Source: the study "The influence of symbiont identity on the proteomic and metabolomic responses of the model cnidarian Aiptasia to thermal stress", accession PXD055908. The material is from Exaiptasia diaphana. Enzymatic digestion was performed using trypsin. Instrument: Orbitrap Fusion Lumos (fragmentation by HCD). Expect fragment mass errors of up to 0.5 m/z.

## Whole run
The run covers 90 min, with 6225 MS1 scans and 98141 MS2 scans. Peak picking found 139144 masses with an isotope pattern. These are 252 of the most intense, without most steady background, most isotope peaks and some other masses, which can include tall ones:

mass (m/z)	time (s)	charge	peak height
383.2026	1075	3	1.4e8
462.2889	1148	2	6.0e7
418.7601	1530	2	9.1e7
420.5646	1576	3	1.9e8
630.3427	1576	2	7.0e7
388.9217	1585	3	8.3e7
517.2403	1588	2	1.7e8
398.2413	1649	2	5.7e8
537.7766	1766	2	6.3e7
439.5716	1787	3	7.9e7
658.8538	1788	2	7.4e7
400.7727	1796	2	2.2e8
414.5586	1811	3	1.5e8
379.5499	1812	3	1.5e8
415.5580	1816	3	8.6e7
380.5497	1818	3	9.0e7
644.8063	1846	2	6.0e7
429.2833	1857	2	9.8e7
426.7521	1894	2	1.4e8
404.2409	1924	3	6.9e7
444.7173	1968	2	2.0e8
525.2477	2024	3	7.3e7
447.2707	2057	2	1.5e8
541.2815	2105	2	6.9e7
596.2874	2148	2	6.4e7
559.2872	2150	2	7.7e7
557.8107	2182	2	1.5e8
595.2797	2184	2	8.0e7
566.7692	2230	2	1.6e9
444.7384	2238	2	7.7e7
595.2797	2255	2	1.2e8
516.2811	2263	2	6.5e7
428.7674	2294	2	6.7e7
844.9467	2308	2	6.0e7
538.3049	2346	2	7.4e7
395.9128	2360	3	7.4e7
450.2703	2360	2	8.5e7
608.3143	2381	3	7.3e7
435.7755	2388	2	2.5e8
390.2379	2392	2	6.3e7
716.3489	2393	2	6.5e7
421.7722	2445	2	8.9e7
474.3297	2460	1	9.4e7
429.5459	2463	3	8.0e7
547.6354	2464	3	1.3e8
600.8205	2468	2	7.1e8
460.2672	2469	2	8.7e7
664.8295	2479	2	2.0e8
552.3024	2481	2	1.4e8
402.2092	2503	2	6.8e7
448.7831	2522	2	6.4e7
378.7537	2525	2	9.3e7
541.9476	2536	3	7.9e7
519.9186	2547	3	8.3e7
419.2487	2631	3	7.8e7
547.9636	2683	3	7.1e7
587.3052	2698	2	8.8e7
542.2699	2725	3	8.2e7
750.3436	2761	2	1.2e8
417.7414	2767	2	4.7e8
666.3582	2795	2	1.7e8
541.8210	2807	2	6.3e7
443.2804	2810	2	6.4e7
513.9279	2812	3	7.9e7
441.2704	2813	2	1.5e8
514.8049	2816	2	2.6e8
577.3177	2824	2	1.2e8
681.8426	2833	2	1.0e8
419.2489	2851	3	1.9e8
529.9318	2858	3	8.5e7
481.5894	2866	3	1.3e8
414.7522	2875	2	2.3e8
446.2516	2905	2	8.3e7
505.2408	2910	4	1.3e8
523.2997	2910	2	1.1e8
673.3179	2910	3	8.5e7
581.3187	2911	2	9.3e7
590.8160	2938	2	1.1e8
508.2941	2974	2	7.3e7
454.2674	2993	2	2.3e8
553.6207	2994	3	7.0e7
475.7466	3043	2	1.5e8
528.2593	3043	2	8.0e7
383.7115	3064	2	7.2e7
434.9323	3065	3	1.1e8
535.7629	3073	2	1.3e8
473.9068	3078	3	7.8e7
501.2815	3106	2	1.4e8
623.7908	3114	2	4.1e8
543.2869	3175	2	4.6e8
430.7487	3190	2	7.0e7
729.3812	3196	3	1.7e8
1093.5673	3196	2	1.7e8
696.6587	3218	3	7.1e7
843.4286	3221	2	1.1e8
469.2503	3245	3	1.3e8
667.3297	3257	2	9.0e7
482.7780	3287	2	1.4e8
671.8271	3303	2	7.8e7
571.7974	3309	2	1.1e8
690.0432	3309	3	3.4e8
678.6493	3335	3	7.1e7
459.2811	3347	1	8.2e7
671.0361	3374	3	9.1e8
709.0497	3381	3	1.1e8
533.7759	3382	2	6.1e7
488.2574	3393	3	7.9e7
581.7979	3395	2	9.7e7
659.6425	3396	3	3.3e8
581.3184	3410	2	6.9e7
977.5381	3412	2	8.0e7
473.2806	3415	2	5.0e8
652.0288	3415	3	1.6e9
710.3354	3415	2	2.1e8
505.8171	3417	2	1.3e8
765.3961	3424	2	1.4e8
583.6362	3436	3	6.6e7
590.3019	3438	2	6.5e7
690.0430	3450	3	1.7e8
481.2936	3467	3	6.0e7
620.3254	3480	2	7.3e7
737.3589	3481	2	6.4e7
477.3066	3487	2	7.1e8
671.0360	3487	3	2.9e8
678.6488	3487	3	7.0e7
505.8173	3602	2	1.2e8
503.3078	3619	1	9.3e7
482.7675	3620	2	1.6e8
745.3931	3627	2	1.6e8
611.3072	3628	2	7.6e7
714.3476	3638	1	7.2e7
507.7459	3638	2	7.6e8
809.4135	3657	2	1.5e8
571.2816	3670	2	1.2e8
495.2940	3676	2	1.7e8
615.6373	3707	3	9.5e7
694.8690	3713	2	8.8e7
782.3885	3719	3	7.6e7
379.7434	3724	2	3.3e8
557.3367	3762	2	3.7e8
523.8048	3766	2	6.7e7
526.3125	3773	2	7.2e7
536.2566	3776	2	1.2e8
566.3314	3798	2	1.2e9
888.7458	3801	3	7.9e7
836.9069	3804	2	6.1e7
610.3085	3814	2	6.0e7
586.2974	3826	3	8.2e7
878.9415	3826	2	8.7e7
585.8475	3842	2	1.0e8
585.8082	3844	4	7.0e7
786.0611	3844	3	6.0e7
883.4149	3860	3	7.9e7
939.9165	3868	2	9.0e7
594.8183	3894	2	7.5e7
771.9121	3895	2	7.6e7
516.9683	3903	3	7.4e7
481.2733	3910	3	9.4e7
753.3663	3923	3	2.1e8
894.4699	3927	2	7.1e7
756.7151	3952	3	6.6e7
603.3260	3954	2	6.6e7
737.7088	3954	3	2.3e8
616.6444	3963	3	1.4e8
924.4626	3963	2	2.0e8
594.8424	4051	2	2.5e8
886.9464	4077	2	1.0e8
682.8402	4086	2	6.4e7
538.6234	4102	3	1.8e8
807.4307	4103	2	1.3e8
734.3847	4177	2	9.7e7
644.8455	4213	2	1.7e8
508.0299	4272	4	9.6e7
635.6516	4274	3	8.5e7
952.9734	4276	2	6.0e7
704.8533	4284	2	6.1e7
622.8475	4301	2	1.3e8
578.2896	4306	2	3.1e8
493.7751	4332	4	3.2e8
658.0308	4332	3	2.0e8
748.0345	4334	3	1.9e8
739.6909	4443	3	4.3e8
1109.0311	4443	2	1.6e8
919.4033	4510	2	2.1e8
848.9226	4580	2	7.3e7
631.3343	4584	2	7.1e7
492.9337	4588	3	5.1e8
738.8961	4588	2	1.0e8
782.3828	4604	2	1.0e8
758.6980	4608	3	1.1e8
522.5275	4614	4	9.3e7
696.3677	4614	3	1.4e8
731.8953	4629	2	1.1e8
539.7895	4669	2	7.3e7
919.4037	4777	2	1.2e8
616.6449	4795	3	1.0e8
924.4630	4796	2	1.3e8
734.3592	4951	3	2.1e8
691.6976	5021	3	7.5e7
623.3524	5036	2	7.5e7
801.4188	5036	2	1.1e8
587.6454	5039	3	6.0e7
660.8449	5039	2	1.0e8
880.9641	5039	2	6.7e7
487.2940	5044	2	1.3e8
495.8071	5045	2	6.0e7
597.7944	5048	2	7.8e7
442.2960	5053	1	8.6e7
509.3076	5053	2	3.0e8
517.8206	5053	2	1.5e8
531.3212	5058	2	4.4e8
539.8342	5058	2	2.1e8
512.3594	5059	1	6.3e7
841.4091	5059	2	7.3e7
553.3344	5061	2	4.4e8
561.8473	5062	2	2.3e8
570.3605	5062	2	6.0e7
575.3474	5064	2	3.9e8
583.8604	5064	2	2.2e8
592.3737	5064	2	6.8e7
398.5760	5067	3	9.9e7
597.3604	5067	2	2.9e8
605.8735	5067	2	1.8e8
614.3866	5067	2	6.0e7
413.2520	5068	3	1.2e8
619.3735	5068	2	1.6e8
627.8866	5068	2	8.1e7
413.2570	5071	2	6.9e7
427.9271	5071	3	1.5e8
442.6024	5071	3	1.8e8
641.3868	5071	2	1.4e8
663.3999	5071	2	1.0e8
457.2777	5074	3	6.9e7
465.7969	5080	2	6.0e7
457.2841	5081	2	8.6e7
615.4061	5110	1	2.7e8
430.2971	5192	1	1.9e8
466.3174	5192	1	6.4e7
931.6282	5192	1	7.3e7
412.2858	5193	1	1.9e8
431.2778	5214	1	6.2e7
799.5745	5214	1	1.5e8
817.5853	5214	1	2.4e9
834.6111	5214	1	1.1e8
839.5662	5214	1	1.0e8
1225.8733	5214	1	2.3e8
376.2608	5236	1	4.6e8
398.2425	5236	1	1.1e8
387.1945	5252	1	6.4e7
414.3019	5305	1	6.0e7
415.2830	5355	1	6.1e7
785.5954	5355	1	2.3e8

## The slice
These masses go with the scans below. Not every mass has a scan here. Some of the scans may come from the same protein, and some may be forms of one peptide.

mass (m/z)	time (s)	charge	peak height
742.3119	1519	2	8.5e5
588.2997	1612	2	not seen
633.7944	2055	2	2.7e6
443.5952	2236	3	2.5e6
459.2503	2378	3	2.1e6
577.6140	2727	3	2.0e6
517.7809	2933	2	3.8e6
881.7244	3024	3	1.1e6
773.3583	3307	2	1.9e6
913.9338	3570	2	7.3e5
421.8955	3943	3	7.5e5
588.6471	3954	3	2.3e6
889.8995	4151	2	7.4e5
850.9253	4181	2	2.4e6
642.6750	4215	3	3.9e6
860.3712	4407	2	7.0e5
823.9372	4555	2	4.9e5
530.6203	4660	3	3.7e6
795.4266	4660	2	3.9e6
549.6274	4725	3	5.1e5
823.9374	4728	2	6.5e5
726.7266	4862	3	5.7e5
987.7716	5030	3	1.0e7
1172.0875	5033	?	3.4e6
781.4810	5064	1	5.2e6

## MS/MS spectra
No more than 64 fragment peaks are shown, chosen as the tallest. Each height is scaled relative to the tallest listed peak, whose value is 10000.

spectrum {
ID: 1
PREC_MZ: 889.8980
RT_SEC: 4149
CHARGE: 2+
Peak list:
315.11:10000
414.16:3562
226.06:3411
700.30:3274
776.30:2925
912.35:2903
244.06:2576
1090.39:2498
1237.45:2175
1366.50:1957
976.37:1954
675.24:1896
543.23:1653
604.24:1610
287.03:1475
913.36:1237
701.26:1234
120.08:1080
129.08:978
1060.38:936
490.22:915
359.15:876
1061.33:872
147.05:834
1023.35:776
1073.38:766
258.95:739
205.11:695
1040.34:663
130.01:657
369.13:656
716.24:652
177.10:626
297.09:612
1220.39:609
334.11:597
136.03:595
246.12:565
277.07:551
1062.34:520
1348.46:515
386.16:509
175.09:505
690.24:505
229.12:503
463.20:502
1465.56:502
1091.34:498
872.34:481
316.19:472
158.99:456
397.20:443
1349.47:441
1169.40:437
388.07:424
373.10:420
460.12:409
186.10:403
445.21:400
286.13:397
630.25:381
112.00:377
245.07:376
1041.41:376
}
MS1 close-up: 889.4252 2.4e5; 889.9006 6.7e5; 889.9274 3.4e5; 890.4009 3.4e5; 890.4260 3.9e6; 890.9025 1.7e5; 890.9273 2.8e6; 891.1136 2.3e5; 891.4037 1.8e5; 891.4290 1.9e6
Call: GFEEFEQPDPEDLAR (very strong, 99%)
Protein: Eukaryotic translation initiation factor 4H (A0A913Y400)
Assignments: 120.08: immonium F, 175.09: y(1), 177.10: a(2), 205.11: b(2), 229.12: y(2)-NH3, 246.12: y(2), 334.11: b(3), 359.15: y(3), 445.21: b(4)-H2O, 463.20: b(4), 700.30: y(6), 701.26: y(6) M+1, 912.35: y(8), 913.36: y(8) M+1, 1023.35: y(9)-NH3, 1040.34: y(9), 1041.41: y(9) M+1, 1169.40: y(10)

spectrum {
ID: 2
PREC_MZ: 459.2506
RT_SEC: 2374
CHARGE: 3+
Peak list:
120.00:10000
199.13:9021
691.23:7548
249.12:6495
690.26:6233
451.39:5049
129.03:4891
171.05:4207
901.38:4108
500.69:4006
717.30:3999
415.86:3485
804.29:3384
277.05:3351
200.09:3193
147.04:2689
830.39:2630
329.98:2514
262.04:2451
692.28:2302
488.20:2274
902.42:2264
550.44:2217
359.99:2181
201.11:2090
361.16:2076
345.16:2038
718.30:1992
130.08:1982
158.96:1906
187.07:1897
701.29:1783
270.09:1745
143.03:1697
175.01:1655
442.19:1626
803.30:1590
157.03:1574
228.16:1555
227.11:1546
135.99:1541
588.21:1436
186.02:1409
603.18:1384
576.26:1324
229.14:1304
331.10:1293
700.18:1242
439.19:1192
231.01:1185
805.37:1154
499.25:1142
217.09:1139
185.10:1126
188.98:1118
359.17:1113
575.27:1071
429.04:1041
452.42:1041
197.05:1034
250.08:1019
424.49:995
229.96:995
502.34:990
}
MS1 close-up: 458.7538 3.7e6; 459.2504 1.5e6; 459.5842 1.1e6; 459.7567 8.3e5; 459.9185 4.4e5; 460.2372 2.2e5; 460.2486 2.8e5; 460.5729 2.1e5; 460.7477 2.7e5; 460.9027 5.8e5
Call: FEVVAINDKGQR (very strong, 99%)
Protein: Uncharacterized protein (A0A913Y3E8)
Assignments: 120.00: immonium F, 157.03: y(1)-H2O, 175.01: y(1), 249.12: a(2), 277.05: b(2), 359.17: y(6)²⁺, 359.99: y(3), 415.86: y(7)²⁺, 451.39: y(8)²⁺, 488.20: y(4), 500.69: y(9)²⁺, 550.44: y(10)²⁺, 603.18: y(5), 717.30: y(6), 718.30: y(6) M+1, 830.39: y(7), 901.38: y(8), 902.42: y(8) M+1

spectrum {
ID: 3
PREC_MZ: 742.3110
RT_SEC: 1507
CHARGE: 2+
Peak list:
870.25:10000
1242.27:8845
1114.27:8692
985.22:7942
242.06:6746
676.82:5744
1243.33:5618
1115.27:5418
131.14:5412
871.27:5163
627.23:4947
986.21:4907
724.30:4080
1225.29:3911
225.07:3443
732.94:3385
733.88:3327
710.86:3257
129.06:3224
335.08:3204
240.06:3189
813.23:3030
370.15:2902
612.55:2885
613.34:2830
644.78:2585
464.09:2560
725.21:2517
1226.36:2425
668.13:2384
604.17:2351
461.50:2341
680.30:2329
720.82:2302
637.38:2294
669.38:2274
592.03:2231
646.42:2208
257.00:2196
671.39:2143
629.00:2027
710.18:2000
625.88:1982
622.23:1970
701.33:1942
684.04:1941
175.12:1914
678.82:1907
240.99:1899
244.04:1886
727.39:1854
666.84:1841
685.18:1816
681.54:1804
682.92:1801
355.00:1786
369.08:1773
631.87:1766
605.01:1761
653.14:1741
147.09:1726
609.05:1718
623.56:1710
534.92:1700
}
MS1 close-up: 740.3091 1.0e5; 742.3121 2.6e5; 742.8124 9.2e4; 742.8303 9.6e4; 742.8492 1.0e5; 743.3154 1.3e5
Call: IQQEDGGEYEC(cam)R (very strong, 99%)
Protein: Uncharacterized protein (A0A913Y3E8)
Assignments: 175.12: y(1), 225.07: b(2)-NH3, 242.06: b(2), 335.08: y(2), 370.15: b(3), 464.09: y(3), 627.23: y(4), 653.14: b(6)-H2O, 710.18: b(7)-H2O, 732.94: precursor-H2O²⁺, 813.23: y(6), 870.25: y(7), 871.27: y(7) M+1, 985.22: y(8), 986.21: y(8) M+1, 1114.27: y(9), 1115.27: y(9) M+1, 1242.27: y(10), 1243.33: y(10) M+1

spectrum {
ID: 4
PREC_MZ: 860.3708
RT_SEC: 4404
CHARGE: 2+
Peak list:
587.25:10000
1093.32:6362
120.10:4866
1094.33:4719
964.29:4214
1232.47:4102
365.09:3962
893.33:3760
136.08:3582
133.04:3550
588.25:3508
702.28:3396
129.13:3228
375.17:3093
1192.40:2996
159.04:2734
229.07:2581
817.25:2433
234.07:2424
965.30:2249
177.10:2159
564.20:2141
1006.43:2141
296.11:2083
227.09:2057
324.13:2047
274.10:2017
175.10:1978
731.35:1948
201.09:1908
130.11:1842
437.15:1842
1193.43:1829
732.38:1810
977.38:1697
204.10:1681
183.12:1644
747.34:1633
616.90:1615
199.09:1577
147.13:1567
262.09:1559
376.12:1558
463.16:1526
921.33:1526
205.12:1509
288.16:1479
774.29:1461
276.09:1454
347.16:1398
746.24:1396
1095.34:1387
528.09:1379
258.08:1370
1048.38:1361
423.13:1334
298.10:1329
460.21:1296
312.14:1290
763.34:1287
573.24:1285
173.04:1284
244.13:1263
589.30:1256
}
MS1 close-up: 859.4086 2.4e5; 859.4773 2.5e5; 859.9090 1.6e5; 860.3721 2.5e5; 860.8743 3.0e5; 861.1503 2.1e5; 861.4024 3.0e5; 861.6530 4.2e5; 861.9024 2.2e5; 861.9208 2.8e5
Call: GFC(cam)YVEFDDPDSLR (very strong, 99%)
Protein: Eukaryotic translation initiation factor 4H (A0A913Y400)
Assignments: 120.10: immonium F, 136.08: immonium Y, 175.10: y(1), 177.10: a(2), 288.16: y(2), 365.09: b(3), 375.17: y(3), 528.09: b(4), 587.25: y(5), 588.25: y(5) M+1, 702.28: y(6), 817.25: y(7), 964.29: y(8), 965.30: y(8) M+1, 1093.32: y(9), 1094.33: y(9) M+1, 1192.40: y(10), 1193.43: y(10) M+1

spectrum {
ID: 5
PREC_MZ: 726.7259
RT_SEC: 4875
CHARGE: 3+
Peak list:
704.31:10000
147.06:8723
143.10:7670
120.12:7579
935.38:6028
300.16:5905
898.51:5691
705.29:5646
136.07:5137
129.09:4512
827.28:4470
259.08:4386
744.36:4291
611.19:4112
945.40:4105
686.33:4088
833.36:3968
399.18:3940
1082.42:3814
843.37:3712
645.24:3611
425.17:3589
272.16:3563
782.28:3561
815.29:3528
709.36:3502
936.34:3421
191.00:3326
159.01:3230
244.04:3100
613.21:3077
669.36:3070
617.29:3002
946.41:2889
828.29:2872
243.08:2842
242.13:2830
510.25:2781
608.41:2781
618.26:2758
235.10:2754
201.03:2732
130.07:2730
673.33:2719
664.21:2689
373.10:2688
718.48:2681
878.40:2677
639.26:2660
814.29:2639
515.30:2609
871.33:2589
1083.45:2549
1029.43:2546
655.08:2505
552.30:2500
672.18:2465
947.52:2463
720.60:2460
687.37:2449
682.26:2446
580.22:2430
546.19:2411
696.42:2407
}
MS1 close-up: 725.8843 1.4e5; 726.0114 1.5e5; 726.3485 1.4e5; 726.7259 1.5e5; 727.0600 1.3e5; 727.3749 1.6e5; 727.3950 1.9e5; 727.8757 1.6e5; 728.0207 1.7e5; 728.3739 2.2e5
Call: (cam)-IEVFASFPATIIQPPHPEK (moderate, 70%)
Protein: Uncharacterized protein (A0A913Y3E8), if the peptide is right
Assignments: 120.12: immonium F, 129.09: y(1)-H2O, 143.10: a(1), 147.06: y(1), 272.16: a(2), 300.16: b(2), 373.10: y(3), 399.18: b(3), 510.25: y(4), 546.19: b(4), 580.22: y(10)²⁺, 608.41: b(11)-H2O²⁺, 617.29: b(5) or b(11)²⁺, 664.21: y(12)²⁺ or y(18)-H2O³⁺, 686.33: b(6)-H2O or y(6)-H2O, 704.31: y(6) or b(6), 814.29: y(7)-H2O, 833.36: b(7)-H2O, 945.40: y(8), 946.41: y(8) M+1

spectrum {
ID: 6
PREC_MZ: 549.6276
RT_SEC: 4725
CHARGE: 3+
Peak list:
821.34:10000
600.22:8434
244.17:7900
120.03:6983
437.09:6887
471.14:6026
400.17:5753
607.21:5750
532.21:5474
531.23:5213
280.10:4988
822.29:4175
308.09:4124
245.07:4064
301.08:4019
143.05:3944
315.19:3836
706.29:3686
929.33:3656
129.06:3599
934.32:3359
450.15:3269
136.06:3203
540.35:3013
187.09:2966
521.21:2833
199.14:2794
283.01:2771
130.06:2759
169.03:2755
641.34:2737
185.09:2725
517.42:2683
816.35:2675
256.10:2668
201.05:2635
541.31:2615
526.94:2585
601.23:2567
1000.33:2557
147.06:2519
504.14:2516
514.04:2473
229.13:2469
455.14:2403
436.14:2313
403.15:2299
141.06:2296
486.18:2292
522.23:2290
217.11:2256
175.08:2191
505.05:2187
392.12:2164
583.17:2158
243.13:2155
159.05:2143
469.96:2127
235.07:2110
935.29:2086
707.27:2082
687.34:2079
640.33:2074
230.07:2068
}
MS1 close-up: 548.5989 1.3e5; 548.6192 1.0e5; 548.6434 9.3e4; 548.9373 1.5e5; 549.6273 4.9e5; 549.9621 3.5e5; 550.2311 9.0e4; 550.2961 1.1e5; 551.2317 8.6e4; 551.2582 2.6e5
Call: (cam)-ATAVAEILDVYEAPK (strong, 85%)
Protein: Uncharacterized protein (A0A913Y3E8)
Assignments: 129.06: b(1) or y(1)-H2O, 136.06: immonium Y, 147.06: y(1), 244.17: y(2), 283.01: b(3)-H2O, 301.08: b(3), 315.19: y(3), 400.17: b(4), 471.14: b(5) or b(9)²⁺, 521.21: b(10)²⁺, 600.22: b(6), 601.23: b(6) M+1, 607.21: y(5), 706.29: y(6), 707.27: y(6) M+1, 821.34: y(7), 822.29: y(7) M+1, 934.32: y(8), 935.29: y(8) M+1

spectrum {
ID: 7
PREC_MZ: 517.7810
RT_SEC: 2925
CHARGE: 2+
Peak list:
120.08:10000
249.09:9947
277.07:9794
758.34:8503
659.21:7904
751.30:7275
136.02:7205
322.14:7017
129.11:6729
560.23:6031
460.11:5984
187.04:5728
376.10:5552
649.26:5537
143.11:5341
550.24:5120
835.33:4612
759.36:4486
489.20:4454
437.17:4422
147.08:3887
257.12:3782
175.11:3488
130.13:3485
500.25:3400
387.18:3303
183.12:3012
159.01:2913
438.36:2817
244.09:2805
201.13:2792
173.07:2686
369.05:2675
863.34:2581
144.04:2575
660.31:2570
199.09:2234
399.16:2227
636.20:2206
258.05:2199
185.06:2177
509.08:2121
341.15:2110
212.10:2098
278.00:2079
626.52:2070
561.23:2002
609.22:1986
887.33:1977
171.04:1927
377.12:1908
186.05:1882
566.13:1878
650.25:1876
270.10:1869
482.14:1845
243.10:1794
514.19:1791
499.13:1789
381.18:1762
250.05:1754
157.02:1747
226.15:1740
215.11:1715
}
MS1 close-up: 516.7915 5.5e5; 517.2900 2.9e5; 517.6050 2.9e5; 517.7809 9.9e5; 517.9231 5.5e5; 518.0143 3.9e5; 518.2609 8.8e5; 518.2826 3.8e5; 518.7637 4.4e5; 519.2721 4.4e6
Against scan 2, this peptide measures about 341.18 Da lighter. Shared peaks include scan 2's b(2). Shifted by that mass: scan 2's y(4) to 147.08 (y(1) here), y(7) to 489.20 (y(4) here), y(8) to 560.23 (y(5) here).
Call: FEVVAINDK (very strong, 98%)
Protein: Uncharacterized protein (A0A913Y3E8)
Assignments: 129.11: y(1)-H2O, 147.08: y(1), 244.09: y(2)-H2O, 249.09: a(2), 277.07: b(2), 376.10: y(3) or b(3), 489.20: y(4), 560.23: y(5), 561.23: y(5) M+1, 659.21: y(6), 660.31: y(6) M+1, 758.34: y(7), 759.36: y(7) M+1, 887.33: y(8)

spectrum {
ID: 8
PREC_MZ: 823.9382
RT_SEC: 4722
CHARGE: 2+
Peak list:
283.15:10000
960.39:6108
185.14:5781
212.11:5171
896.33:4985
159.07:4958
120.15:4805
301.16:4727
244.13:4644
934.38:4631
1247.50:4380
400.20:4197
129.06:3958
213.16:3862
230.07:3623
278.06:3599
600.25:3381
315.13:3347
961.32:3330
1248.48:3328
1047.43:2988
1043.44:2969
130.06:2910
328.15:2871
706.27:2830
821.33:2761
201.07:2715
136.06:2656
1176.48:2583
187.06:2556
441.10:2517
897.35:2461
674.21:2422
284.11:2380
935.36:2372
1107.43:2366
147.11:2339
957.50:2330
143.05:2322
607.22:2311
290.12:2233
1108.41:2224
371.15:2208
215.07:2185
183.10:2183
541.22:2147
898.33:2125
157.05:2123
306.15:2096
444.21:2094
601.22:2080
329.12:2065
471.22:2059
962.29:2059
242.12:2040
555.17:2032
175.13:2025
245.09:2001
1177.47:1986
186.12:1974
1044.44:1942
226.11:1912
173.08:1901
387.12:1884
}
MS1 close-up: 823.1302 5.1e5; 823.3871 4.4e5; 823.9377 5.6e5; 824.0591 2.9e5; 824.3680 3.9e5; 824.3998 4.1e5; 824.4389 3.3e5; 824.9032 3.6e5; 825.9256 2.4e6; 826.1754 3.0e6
The same neutral mass as scan 6, in a different charge state and at about the same time. Shared peaks include scan 6's b(6), y(1), y(2), y(3), y(5), y(6), y(7) and y(8).
Call: (cam)-ATAVAEILDVYEAPK (strong, 85%)
Protein: Uncharacterized protein (A0A913Y3E8)
Assignments: 129.06: b(1), 136.06: immonium Y, 147.11: y(1), 212.11: b(2)-H2O, 226.11: y(2)-H2O, 230.07: b(2), 244.13: y(2), 283.15: b(3)-H2O, 301.16: b(3), 315.13: y(3), 400.20: b(4), 444.21: y(4), 471.22: b(5), 600.25: b(6), 607.22: y(5), 706.27: y(6), 821.33: y(7), 934.38: y(8), 935.36: y(8) M+1, 1047.43: y(9), 1176.48: y(10), 1177.47: y(10) M+1, 1247.50: y(11), 1248.48: y(11) M+1

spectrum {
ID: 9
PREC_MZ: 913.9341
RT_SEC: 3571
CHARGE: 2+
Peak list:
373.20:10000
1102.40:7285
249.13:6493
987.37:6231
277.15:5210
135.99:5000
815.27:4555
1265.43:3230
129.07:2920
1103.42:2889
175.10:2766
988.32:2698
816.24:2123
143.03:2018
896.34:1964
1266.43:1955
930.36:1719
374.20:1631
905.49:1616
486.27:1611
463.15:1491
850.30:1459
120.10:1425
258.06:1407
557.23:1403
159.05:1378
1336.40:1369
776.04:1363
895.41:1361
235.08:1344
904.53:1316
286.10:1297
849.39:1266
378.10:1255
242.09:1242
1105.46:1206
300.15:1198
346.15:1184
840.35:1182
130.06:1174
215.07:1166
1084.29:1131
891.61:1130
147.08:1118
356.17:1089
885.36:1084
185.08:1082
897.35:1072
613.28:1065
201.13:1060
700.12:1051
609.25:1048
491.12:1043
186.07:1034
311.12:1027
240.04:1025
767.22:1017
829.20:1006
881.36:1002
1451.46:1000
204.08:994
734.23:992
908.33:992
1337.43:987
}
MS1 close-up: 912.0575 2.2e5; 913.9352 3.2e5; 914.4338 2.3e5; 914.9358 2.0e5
Call: LYVDAYDGDGSNAIPTR (very strong, 99%)
Protein: FAD-dependent oxidoreductase domain-containing protein 2 (A0A913XA08)
Assignments: 135.99: immonium Y, 175.10: y(1), 249.13: a(2), 258.06: y(2)-H2O, 277.15: b(2), 356.17: y(3)-NH3, 373.20: y(3), 374.20: y(3) M+1, 463.15: a(4), 486.27: y(4), 491.12: b(4), 557.23: y(5), 776.04: y(15)²⁺, 815.27: y(8), 816.24: y(8) M+1, 840.35: b(7), 930.36: y(9), 987.37: y(10), 988.32: y(10) M+1, 1102.40: y(11), 1103.42: y(11) M+1, 1265.43: y(12), 1266.43: y(12) M+1, 1336.40: y(13), 1337.43: y(13) M+1, 1451.46: y(14)

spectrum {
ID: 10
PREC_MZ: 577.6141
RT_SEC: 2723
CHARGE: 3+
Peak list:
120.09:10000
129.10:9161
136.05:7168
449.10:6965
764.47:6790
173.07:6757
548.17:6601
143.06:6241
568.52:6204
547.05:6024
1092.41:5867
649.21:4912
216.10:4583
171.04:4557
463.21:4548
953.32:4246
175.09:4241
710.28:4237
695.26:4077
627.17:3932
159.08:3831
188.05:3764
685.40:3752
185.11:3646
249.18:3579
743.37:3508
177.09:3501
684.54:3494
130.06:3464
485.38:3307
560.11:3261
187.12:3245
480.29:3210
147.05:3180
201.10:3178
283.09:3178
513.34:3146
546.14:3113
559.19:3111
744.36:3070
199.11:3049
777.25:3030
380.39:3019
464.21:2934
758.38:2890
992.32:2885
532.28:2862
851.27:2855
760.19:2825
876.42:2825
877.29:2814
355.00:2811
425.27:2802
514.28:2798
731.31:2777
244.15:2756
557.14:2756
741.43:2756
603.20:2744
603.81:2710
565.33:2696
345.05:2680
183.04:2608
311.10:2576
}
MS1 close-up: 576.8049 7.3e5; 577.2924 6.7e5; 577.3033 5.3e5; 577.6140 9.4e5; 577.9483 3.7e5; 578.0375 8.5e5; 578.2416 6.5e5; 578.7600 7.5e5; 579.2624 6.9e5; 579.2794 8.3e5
Call: NTFYITDVQDSDKGK (very strong, 99%)
Protein: Uncharacterized protein (A0A913Y3E8)
Assignments: 120.09: immonium F, 129.10: y(1)-H2O, 136.05: immonium Y, 147.05: y(1), 188.05: a(2), 216.10: b(2), 345.05: b(3)-H2O, 547.05: y(10)²⁺, 603.20: y(11)²⁺, 649.21: y(6), 758.38: y(13)²⁺, 760.19: y(7)-NH3, 764.47: b(13)²⁺, 777.25: y(7), 876.42: y(8), 1092.41: y(10)

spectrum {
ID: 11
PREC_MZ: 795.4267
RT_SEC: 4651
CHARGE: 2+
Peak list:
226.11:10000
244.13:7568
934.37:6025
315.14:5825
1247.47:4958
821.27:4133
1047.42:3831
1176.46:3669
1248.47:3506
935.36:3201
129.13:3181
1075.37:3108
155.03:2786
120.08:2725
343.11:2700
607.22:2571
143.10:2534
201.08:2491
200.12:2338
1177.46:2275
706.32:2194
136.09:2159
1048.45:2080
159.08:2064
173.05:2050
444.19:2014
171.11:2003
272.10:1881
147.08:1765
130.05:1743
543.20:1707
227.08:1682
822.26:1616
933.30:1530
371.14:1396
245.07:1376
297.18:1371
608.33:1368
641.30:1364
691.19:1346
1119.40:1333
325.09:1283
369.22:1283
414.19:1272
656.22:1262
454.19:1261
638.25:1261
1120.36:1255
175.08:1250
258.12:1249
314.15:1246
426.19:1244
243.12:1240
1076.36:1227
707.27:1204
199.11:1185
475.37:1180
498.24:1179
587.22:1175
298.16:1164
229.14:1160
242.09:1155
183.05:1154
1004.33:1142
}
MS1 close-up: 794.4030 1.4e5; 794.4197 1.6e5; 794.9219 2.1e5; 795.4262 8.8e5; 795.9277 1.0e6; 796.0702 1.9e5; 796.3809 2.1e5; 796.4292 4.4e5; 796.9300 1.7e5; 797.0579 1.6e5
Compared with scan 6, this peptide measures about 57.02 Da lighter. The peaks in common include that scan's y(1), y(2), y(3), y(5), y(6), y(7) and y(8). Moved by the same mass: scan 6's b(4) to 343.11, b(6) to 543.20.
Call: ATAVAEILDVYEAPK (moderate, 80%); or ATAVAEILDVYEPAK (very weak, 15%)
Protein: Uncharacterized protein (A0A913Y3E8), if the peptide is right
Assignments, taking the likeliest candidate: 129.13: y(1)-H2O, 136.09: immonium Y, 147.08: y(1), 155.03: b(2)-H2O, 173.05: b(2), 226.11: y(2)-H2O or b(3)-H2O, 244.13: y(2), 297.18: y(3)-H2O, 315.14: y(3), 325.09: b(4)-H2O, 343.11: b(4), 414.19: b(5), 426.19: y(4)-H2O, 444.19: y(4), 543.20: b(6), 607.22: y(5), 608.33: y(5) M+1, 638.25: b(7)-H2O, 656.22: b(7), 706.32: y(6), 707.27: y(6) M+1, 821.27: y(7), 822.26: y(7) M+1, 934.37: y(8), 935.36: y(8) M+1, 1047.42: y(9), 1048.45: y(9) M+1, 1176.46: y(10), 1177.46: y(10) M+1, 1247.47: y(11), 1248.47: y(11) M+1

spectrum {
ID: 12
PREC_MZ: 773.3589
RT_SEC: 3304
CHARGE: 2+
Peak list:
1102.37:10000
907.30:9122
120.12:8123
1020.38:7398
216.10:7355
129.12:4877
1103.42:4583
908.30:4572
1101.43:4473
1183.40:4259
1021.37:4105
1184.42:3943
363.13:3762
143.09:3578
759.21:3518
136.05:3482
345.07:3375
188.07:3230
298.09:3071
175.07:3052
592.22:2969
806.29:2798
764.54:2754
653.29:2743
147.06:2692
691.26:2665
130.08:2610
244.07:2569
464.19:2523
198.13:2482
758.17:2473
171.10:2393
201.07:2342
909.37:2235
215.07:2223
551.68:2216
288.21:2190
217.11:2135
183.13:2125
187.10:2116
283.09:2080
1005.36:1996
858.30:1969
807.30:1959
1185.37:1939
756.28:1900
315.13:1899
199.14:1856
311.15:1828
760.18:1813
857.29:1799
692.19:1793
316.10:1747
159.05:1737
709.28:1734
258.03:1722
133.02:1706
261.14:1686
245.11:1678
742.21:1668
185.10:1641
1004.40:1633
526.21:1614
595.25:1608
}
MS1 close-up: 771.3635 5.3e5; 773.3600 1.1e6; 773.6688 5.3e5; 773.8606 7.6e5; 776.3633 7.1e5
Compared with scan 10, this peptide measures about 185.12 Da lighter. Recurring here: scan 10's b(2) and y(1). Moved by the same mass: scan 10's y(6) to 464.19 (y(4) here), y(7) to 592.22 (y(5) here), y(8) to 691.26 (y(6) here), y(10) to 907.30 (y(8) here).
Call: NTFYITDVQDSDK (very strong, 99%)
Protein: Uncharacterized protein (A0A913Y3E8)
Assignments: 120.12: immonium F, 129.12: y(1)-H2O, 136.05: immonium Y, 147.06: y(1), 188.07: a(2), 198.13: b(2)-H2O, 216.10: b(2), 244.07: y(2)-H2O, 345.07: b(3)-H2O, 363.13: b(3), 464.19: y(4), 526.21: b(4), 592.22: y(5), 691.26: y(6), 764.54: precursor-H2O²⁺, 806.29: y(7), 907.30: y(8), 908.30: y(8) M+1, 1020.38: y(9), 1021.37: y(9) M+1, 1183.40: y(10), 1184.42: y(10) M+1

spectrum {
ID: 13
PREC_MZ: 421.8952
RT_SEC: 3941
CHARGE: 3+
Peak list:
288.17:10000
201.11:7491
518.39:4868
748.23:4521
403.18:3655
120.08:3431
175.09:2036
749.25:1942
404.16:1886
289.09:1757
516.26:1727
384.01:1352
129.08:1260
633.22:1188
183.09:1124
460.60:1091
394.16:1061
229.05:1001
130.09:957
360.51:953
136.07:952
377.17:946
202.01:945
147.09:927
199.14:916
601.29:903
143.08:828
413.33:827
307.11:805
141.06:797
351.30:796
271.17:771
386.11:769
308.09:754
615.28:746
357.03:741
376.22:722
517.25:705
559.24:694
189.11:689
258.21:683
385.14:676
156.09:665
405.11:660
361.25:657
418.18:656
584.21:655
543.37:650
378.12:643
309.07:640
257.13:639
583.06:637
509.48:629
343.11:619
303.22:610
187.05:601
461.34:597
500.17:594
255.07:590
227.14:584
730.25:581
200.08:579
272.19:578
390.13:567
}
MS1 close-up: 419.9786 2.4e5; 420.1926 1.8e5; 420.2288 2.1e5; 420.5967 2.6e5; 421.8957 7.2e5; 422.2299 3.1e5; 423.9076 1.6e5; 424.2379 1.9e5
Call: DLDRTFLDLR (very strong, 99%)
Protein: Uncharacterized protein (A0A913Y3E8)
Assignments: 120.08: immonium F, 175.09: y(1), 201.11: a(2), 229.05: b(2), 271.17: y(2)-NH3, 288.17: y(2), 403.18: y(3), 460.60: y(7)²⁺, 500.17: b(4), 516.26: y(4), 517.25: y(4) M+1, 518.39: y(8)²⁺, 601.29: b(5), 748.23: b(6), 749.25: b(6) M+1

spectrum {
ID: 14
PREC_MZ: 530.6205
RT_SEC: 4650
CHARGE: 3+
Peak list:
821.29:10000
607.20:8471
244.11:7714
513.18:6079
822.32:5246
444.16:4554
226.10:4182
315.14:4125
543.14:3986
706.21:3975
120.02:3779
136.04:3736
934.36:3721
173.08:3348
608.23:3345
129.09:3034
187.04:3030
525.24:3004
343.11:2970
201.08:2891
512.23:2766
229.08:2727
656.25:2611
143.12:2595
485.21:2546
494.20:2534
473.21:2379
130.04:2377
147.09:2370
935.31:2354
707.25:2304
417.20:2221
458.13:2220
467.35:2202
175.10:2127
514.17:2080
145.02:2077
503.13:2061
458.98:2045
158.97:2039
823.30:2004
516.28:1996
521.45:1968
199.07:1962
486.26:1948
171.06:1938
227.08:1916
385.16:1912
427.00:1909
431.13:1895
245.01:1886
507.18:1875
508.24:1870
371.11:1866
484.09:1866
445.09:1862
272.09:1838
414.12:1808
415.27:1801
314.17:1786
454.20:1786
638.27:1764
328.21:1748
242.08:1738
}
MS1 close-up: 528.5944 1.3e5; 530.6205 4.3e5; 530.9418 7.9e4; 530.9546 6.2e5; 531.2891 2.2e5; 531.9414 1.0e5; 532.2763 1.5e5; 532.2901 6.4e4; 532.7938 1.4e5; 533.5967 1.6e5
Relative to scan 6, this peptide measures about 57.02 Da lighter. Shared peaks include scan 6's y(1), y(2), y(3), y(5), y(6), y(7) and y(8). Moved by the same mass: that scan's b(4) to 343.11, b(6) to 543.14.
Call: ATAVAEILDVYEAPK (very strong, 99%)
Protein: Uncharacterized protein (A0A913Y3E8)
Assignments: 129.09: y(1)-H2O, 136.04: immonium Y, 145.02: a(2), 147.09: y(1), 173.08: b(2), 226.10: y(2)-H2O, 244.11: y(2), 315.14: y(3), 343.11: b(4), 385.16: b(8)²⁺, 414.12: b(5), 444.16: y(4), 445.09: y(4) M+1, 543.14: b(6), 607.20: y(5), 608.23: y(5) M+1, 638.27: b(12)²⁺ or b(7)-H2O, 656.25: b(7), 706.21: y(6), 707.25: y(6) M+1, 821.29: y(7), 822.32: y(7) M+1, 934.36: y(8), 935.31: y(8) M+1

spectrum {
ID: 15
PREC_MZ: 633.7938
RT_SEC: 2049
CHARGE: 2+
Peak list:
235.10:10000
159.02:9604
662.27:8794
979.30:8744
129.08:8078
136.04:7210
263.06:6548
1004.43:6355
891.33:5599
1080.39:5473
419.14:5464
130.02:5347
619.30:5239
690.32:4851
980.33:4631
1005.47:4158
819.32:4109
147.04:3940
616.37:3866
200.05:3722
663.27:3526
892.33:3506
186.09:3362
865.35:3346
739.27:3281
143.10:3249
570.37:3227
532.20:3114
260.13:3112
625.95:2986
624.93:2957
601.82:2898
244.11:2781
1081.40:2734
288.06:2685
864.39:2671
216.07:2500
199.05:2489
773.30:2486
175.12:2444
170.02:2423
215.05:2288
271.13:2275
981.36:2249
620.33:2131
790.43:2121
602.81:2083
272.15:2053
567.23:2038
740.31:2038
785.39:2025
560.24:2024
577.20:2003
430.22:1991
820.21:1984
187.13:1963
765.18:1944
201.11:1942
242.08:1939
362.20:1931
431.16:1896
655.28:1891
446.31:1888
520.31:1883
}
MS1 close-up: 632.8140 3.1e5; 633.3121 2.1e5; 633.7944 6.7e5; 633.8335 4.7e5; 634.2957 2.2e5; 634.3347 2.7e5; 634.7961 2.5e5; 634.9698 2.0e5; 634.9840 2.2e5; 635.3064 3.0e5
Call: WTC(cam)EASIGSQK (very strong, 99%)
Protein: Uncharacterized protein (A0A913Y3E8)
Assignments: 147.04: y(1), 260.13: a(2), 288.06: b(2), 362.20: y(3), 419.14: y(4), 430.22: b(3)-H2O, 532.20: y(5), 577.20: b(4), 619.30: y(6), 620.33: y(6) M+1, 624.93: precursor-H2O²⁺, 690.32: y(7), 819.32: y(8), 820.21: y(8) M+1, 979.30: y(9), 980.33: y(9) M+1, 1080.39: y(10), 1081.40: y(10) M+1

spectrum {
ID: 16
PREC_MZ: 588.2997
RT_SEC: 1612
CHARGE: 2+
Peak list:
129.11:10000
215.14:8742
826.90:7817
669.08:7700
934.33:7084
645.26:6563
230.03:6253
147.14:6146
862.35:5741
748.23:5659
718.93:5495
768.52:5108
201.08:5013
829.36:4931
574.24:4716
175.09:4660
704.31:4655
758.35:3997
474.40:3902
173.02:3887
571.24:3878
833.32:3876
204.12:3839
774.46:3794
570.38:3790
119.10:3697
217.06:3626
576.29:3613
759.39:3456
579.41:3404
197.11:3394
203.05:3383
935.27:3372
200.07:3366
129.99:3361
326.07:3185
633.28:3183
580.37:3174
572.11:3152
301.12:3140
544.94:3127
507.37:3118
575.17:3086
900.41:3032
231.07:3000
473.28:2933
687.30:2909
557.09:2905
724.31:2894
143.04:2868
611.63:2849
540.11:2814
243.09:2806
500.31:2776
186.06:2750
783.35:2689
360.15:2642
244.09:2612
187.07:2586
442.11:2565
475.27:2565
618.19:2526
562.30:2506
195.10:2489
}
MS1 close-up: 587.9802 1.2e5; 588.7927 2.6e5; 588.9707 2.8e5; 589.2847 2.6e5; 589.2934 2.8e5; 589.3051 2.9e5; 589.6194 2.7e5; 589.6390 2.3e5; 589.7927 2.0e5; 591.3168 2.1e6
Call: no peptide assigned

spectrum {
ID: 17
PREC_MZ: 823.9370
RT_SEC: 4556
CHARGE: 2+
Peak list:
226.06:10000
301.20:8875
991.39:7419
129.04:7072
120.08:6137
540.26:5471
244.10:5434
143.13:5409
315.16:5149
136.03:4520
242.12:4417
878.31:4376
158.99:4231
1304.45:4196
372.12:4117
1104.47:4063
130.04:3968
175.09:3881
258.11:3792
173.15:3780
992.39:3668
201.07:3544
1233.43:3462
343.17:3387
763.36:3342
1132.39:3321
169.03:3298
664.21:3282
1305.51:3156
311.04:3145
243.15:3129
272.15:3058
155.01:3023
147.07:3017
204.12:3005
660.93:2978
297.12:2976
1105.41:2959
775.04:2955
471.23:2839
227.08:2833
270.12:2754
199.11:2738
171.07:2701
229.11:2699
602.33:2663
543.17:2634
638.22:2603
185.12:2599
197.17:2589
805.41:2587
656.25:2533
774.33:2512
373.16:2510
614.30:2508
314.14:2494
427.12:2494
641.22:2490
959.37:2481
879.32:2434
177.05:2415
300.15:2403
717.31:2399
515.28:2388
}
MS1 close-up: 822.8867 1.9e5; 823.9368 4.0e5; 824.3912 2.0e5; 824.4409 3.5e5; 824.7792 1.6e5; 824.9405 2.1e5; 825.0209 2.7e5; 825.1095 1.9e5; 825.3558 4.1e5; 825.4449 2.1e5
Compared with scan 14, the neutral mass is about 57.02 Da heavier. The peaks in common include scan 14's b(2), b(4), b(6), b(7), y(1) and y(3). Shifted by that mass: scan 14's y(5) to 664.21, y(6) to 763.36, y(7) to 878.31, y(8) to 991.39.
Call: ATAVAEILDVYE(cam)APK (weak, 50%)
Protein: Uncharacterized protein (A0A913Y3E8), if the peptide is right
Assignments: 129.04: y(1)-H2O, 136.03: immonium Y, 147.07: y(1), 155.01: b(2)-H2O, 173.15: b(2), 226.06: b(3)-H2O or y(2)-H2O, 244.10: y(2) or b(3), 297.12: y(3)-H2O, 315.16: y(3), 343.17: b(4), 515.28: a(6), 543.17: b(6), 638.22: b(7)-H2O, 656.25: b(7), 664.21: y(5), 763.36: y(6), 878.31: y(7), 879.32: y(7) M+1, 991.39: y(8), 992.39: y(8) M+1, 1104.47: y(9), 1105.41: y(9) M+1, 1233.43: y(10), 1304.45: y(11), 1305.51: y(11) M+1

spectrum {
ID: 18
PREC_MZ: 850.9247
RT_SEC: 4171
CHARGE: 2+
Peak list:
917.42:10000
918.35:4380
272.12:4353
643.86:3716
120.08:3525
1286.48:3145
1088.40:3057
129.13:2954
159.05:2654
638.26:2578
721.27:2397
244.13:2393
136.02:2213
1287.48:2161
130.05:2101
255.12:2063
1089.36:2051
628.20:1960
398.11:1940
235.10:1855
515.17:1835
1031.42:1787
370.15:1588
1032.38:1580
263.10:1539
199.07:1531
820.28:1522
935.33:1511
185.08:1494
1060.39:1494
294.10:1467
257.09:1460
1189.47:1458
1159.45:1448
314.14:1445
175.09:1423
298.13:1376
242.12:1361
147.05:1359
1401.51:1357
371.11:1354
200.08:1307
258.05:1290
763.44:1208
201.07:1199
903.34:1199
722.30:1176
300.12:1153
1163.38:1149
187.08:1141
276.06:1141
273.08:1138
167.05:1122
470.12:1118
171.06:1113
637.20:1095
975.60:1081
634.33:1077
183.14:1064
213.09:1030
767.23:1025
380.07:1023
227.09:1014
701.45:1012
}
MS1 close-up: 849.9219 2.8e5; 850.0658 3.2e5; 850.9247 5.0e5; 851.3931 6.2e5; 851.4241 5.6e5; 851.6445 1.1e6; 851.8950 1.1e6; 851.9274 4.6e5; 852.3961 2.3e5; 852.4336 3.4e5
Call: WLDPTGNPVSTFNPR (very strong, 99%)
Protein: Uncharacterized protein (A0A913Y3E8)
Assignments: 120.08: immonium F, 175.09: y(1), 272.12: y(2) or a(2), 300.12: b(2), 515.17: y(4)-H2O, 634.33: y(5), 643.86: y(12)²⁺, 701.45: y(13)²⁺, 721.27: y(6), 722.30: y(6) M+1, 767.23: b(7)-NH3, 820.28: y(7), 917.42: y(8), 918.35: y(8) M+1, 1031.42: y(9), 1088.40: y(10), 1089.36: y(10) M+1, 1189.47: y(11), 1286.48: y(12), 1287.48: y(12) M+1, 1401.51: y(13)

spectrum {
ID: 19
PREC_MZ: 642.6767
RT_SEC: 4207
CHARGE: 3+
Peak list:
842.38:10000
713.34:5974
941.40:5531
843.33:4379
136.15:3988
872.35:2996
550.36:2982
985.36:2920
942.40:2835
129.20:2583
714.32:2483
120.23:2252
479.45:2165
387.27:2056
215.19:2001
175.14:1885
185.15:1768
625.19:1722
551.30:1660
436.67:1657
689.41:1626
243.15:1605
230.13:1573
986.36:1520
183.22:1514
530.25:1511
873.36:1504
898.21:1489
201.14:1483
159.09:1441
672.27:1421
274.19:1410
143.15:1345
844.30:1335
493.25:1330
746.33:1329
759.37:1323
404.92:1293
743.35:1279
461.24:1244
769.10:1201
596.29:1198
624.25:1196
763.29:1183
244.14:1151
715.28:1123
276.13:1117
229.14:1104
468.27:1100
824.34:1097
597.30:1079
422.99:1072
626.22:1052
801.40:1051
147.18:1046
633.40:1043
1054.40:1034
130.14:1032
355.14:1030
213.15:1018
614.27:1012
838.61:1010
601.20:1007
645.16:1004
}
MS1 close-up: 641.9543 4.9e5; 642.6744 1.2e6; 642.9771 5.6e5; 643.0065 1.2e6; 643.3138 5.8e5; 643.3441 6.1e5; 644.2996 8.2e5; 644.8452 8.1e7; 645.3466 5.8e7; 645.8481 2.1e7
Call: LEM(ox)KPGEALVEYYLVR (very strong, 99%)
Protein: Uncharacterized protein (A0A913Y3E8)
Assignments: 136.15: immonium Y, 175.14: y(1), 243.15: b(2), 274.19: y(2), 387.27: y(3), 436.67: b(8)²⁺, 493.25: b(9)²⁺, 550.36: y(4), 672.27: b(6), 713.34: y(5), 714.32: y(5) M+1, 769.10: y(13)²⁺, 801.40: b(7), 824.34: y(6)-H2O, 842.38: y(6), 843.33: y(6) M+1, 872.35: b(8), 873.36: b(8) M+1, 941.40: y(7), 942.40: y(7) M+1, 985.36: b(9), 986.36: b(9) M+1, 1054.40: y(8)

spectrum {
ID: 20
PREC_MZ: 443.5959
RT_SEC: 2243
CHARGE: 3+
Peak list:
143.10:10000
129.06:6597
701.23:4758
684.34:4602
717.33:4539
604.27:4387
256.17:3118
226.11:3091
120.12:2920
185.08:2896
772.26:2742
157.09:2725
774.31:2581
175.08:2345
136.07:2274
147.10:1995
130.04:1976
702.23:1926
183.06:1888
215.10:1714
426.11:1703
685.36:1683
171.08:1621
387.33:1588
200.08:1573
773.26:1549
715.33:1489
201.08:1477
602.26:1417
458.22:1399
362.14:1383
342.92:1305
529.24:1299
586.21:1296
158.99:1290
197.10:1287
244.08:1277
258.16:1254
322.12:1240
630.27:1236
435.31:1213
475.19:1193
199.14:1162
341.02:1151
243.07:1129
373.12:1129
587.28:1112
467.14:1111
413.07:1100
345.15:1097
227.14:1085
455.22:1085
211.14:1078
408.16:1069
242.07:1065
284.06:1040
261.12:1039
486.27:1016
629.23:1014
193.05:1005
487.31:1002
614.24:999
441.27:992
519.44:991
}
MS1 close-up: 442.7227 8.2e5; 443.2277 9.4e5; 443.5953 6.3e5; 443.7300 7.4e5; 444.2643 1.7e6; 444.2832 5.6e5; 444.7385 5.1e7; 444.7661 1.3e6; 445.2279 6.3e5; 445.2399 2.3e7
Call: AQGYPKPTVVIR (strong, 90%)
Protein: Uncharacterized protein (A0A913Y3E8)
Assignments: 129.06: b(3)²⁺, 136.07: immonium Y, 175.08: y(1), 183.06: b(2)-NH3, 200.08: b(2), 342.92: y(6)²⁺, 387.33: y(3), 455.22: y(8)²⁺, 486.27: y(4), 684.34: y(6), 685.36: y(6) M+1

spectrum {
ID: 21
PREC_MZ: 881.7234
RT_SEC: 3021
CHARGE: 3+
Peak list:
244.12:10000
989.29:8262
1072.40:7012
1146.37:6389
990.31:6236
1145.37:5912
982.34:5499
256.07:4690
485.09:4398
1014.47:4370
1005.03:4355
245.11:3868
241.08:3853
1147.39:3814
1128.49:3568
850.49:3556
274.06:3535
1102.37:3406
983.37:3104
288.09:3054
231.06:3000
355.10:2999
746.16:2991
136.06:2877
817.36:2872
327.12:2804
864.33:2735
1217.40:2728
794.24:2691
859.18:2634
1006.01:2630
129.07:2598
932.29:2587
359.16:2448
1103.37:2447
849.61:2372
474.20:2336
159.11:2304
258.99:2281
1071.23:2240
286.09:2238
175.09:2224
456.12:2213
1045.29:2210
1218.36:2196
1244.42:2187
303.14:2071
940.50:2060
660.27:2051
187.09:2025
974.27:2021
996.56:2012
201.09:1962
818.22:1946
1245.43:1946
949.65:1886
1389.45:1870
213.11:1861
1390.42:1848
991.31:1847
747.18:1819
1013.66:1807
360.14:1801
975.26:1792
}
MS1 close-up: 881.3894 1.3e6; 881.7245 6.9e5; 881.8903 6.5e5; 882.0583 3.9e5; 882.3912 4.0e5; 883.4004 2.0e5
Call: EEEDIEETGHTQVYTSNTFEQR at M+1 (strong, 95%)
Protein: Uncharacterized protein (A0A913Y3E8)
Assignments: 136.06: immonium Y, 175.09: y(1), 231.06: a(2), 241.08: b(2)-H2O, 258.99: b(2), 286.09: y(2)-NH3, 303.14: y(2), 485.09: b(4)-H2O, 794.24: y(6), 864.33: y(7)-NH3, 940.50: y(16)-H2O²⁺, 949.65: y(16)²⁺, 982.34: y(8), 983.37: y(8) M+1, 1128.49: y(19)²⁺, 1145.37: y(9), 1244.42: y(10), 1245.43: y(10) M+1

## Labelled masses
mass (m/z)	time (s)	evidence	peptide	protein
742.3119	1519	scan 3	IQQEDGGEYEC(cam)R	Uncharacterized protein (A0A913Y3E8)
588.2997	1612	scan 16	unknown	-
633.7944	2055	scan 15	WTC(cam)EASIGSQK	Uncharacterized protein (A0A913Y3E8)
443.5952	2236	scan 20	AQGYPKPTVVIR	Uncharacterized protein (A0A913Y3E8)
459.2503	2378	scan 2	FEVVAINDKGQR	Uncharacterized protein (A0A913Y3E8)
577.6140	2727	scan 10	NTFYITDVQDSDKGK	Uncharacterized protein (A0A913Y3E8)
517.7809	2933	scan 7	FEVVAINDK	Uncharacterized protein (A0A913Y3E8)
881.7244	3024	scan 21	EEEDIEETGHTQVYTSNTFEQR at M+1	Uncharacterized protein (A0A913Y3E8)
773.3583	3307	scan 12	NTFYITDVQDSDK	Uncharacterized protein (A0A913Y3E8)
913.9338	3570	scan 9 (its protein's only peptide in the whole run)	LYVDAYDGDGSNAIPTR	FAD-dependent oxidoreductase domain-containing protein 2 (A0A913XA08) (rests on one peptide)
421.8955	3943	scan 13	DLDRTFLDLR	Uncharacterized protein (A0A913Y3E8)
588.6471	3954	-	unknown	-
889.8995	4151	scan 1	GFEEFEQPDPEDLAR	Eukaryotic translation initiation factor 4H (A0A913Y400)
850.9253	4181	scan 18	WLDPTGNPVSTFNPR	Uncharacterized protein (A0A913Y3E8)
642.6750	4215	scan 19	LEM(ox)KPGEALVEYYLVR	Uncharacterized protein (A0A913Y3E8)
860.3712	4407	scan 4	GFC(cam)YVEFDDPDSLR	Eukaryotic translation initiation factor 4H (A0A913Y400)
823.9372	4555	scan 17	ATAVAEILDVYE(cam)APK (uncertain)	Uncharacterized protein (A0A913Y3E8), if the peptide is right
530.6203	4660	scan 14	ATAVAEILDVYEAPK	Uncharacterized protein (A0A913Y3E8)
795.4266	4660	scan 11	ATAVAEILDVYEAPK (uncertain)	Uncharacterized protein (A0A913Y3E8), if the peptide is right
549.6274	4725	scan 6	(cam)-ATAVAEILDVYEAPK	Uncharacterized protein (A0A913Y3E8)
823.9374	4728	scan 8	(cam)-ATAVAEILDVYEAPK	Uncharacterized protein (A0A913Y3E8)
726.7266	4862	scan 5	(cam)-IEVFASFPATIIQPPHPEK (uncertain)	Uncharacterized protein (A0A913Y3E8), if the peptide is right
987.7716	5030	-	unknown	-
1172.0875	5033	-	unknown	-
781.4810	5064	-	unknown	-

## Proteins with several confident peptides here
- Scans 1 and 4: 2 peptides of Eukaryotic translation initiation factor 4H (A0A913Y400). These scans cover residues 88-101 and 211-225 of its 282 residues.
- Scans 2, 3, 6, 7, 8, 10, 12, 13, 14, 15, 18, 19, 20 and 21: 12 peptides of Uncharacterized protein (A0A913Y3E8). These scans cover residues 84-95, 239-253, 259-299, 323-334, 343-358, 587-596, 619-640 and 652-663 of its 702 residues. Scans 5, 11 and 17 may belong here too.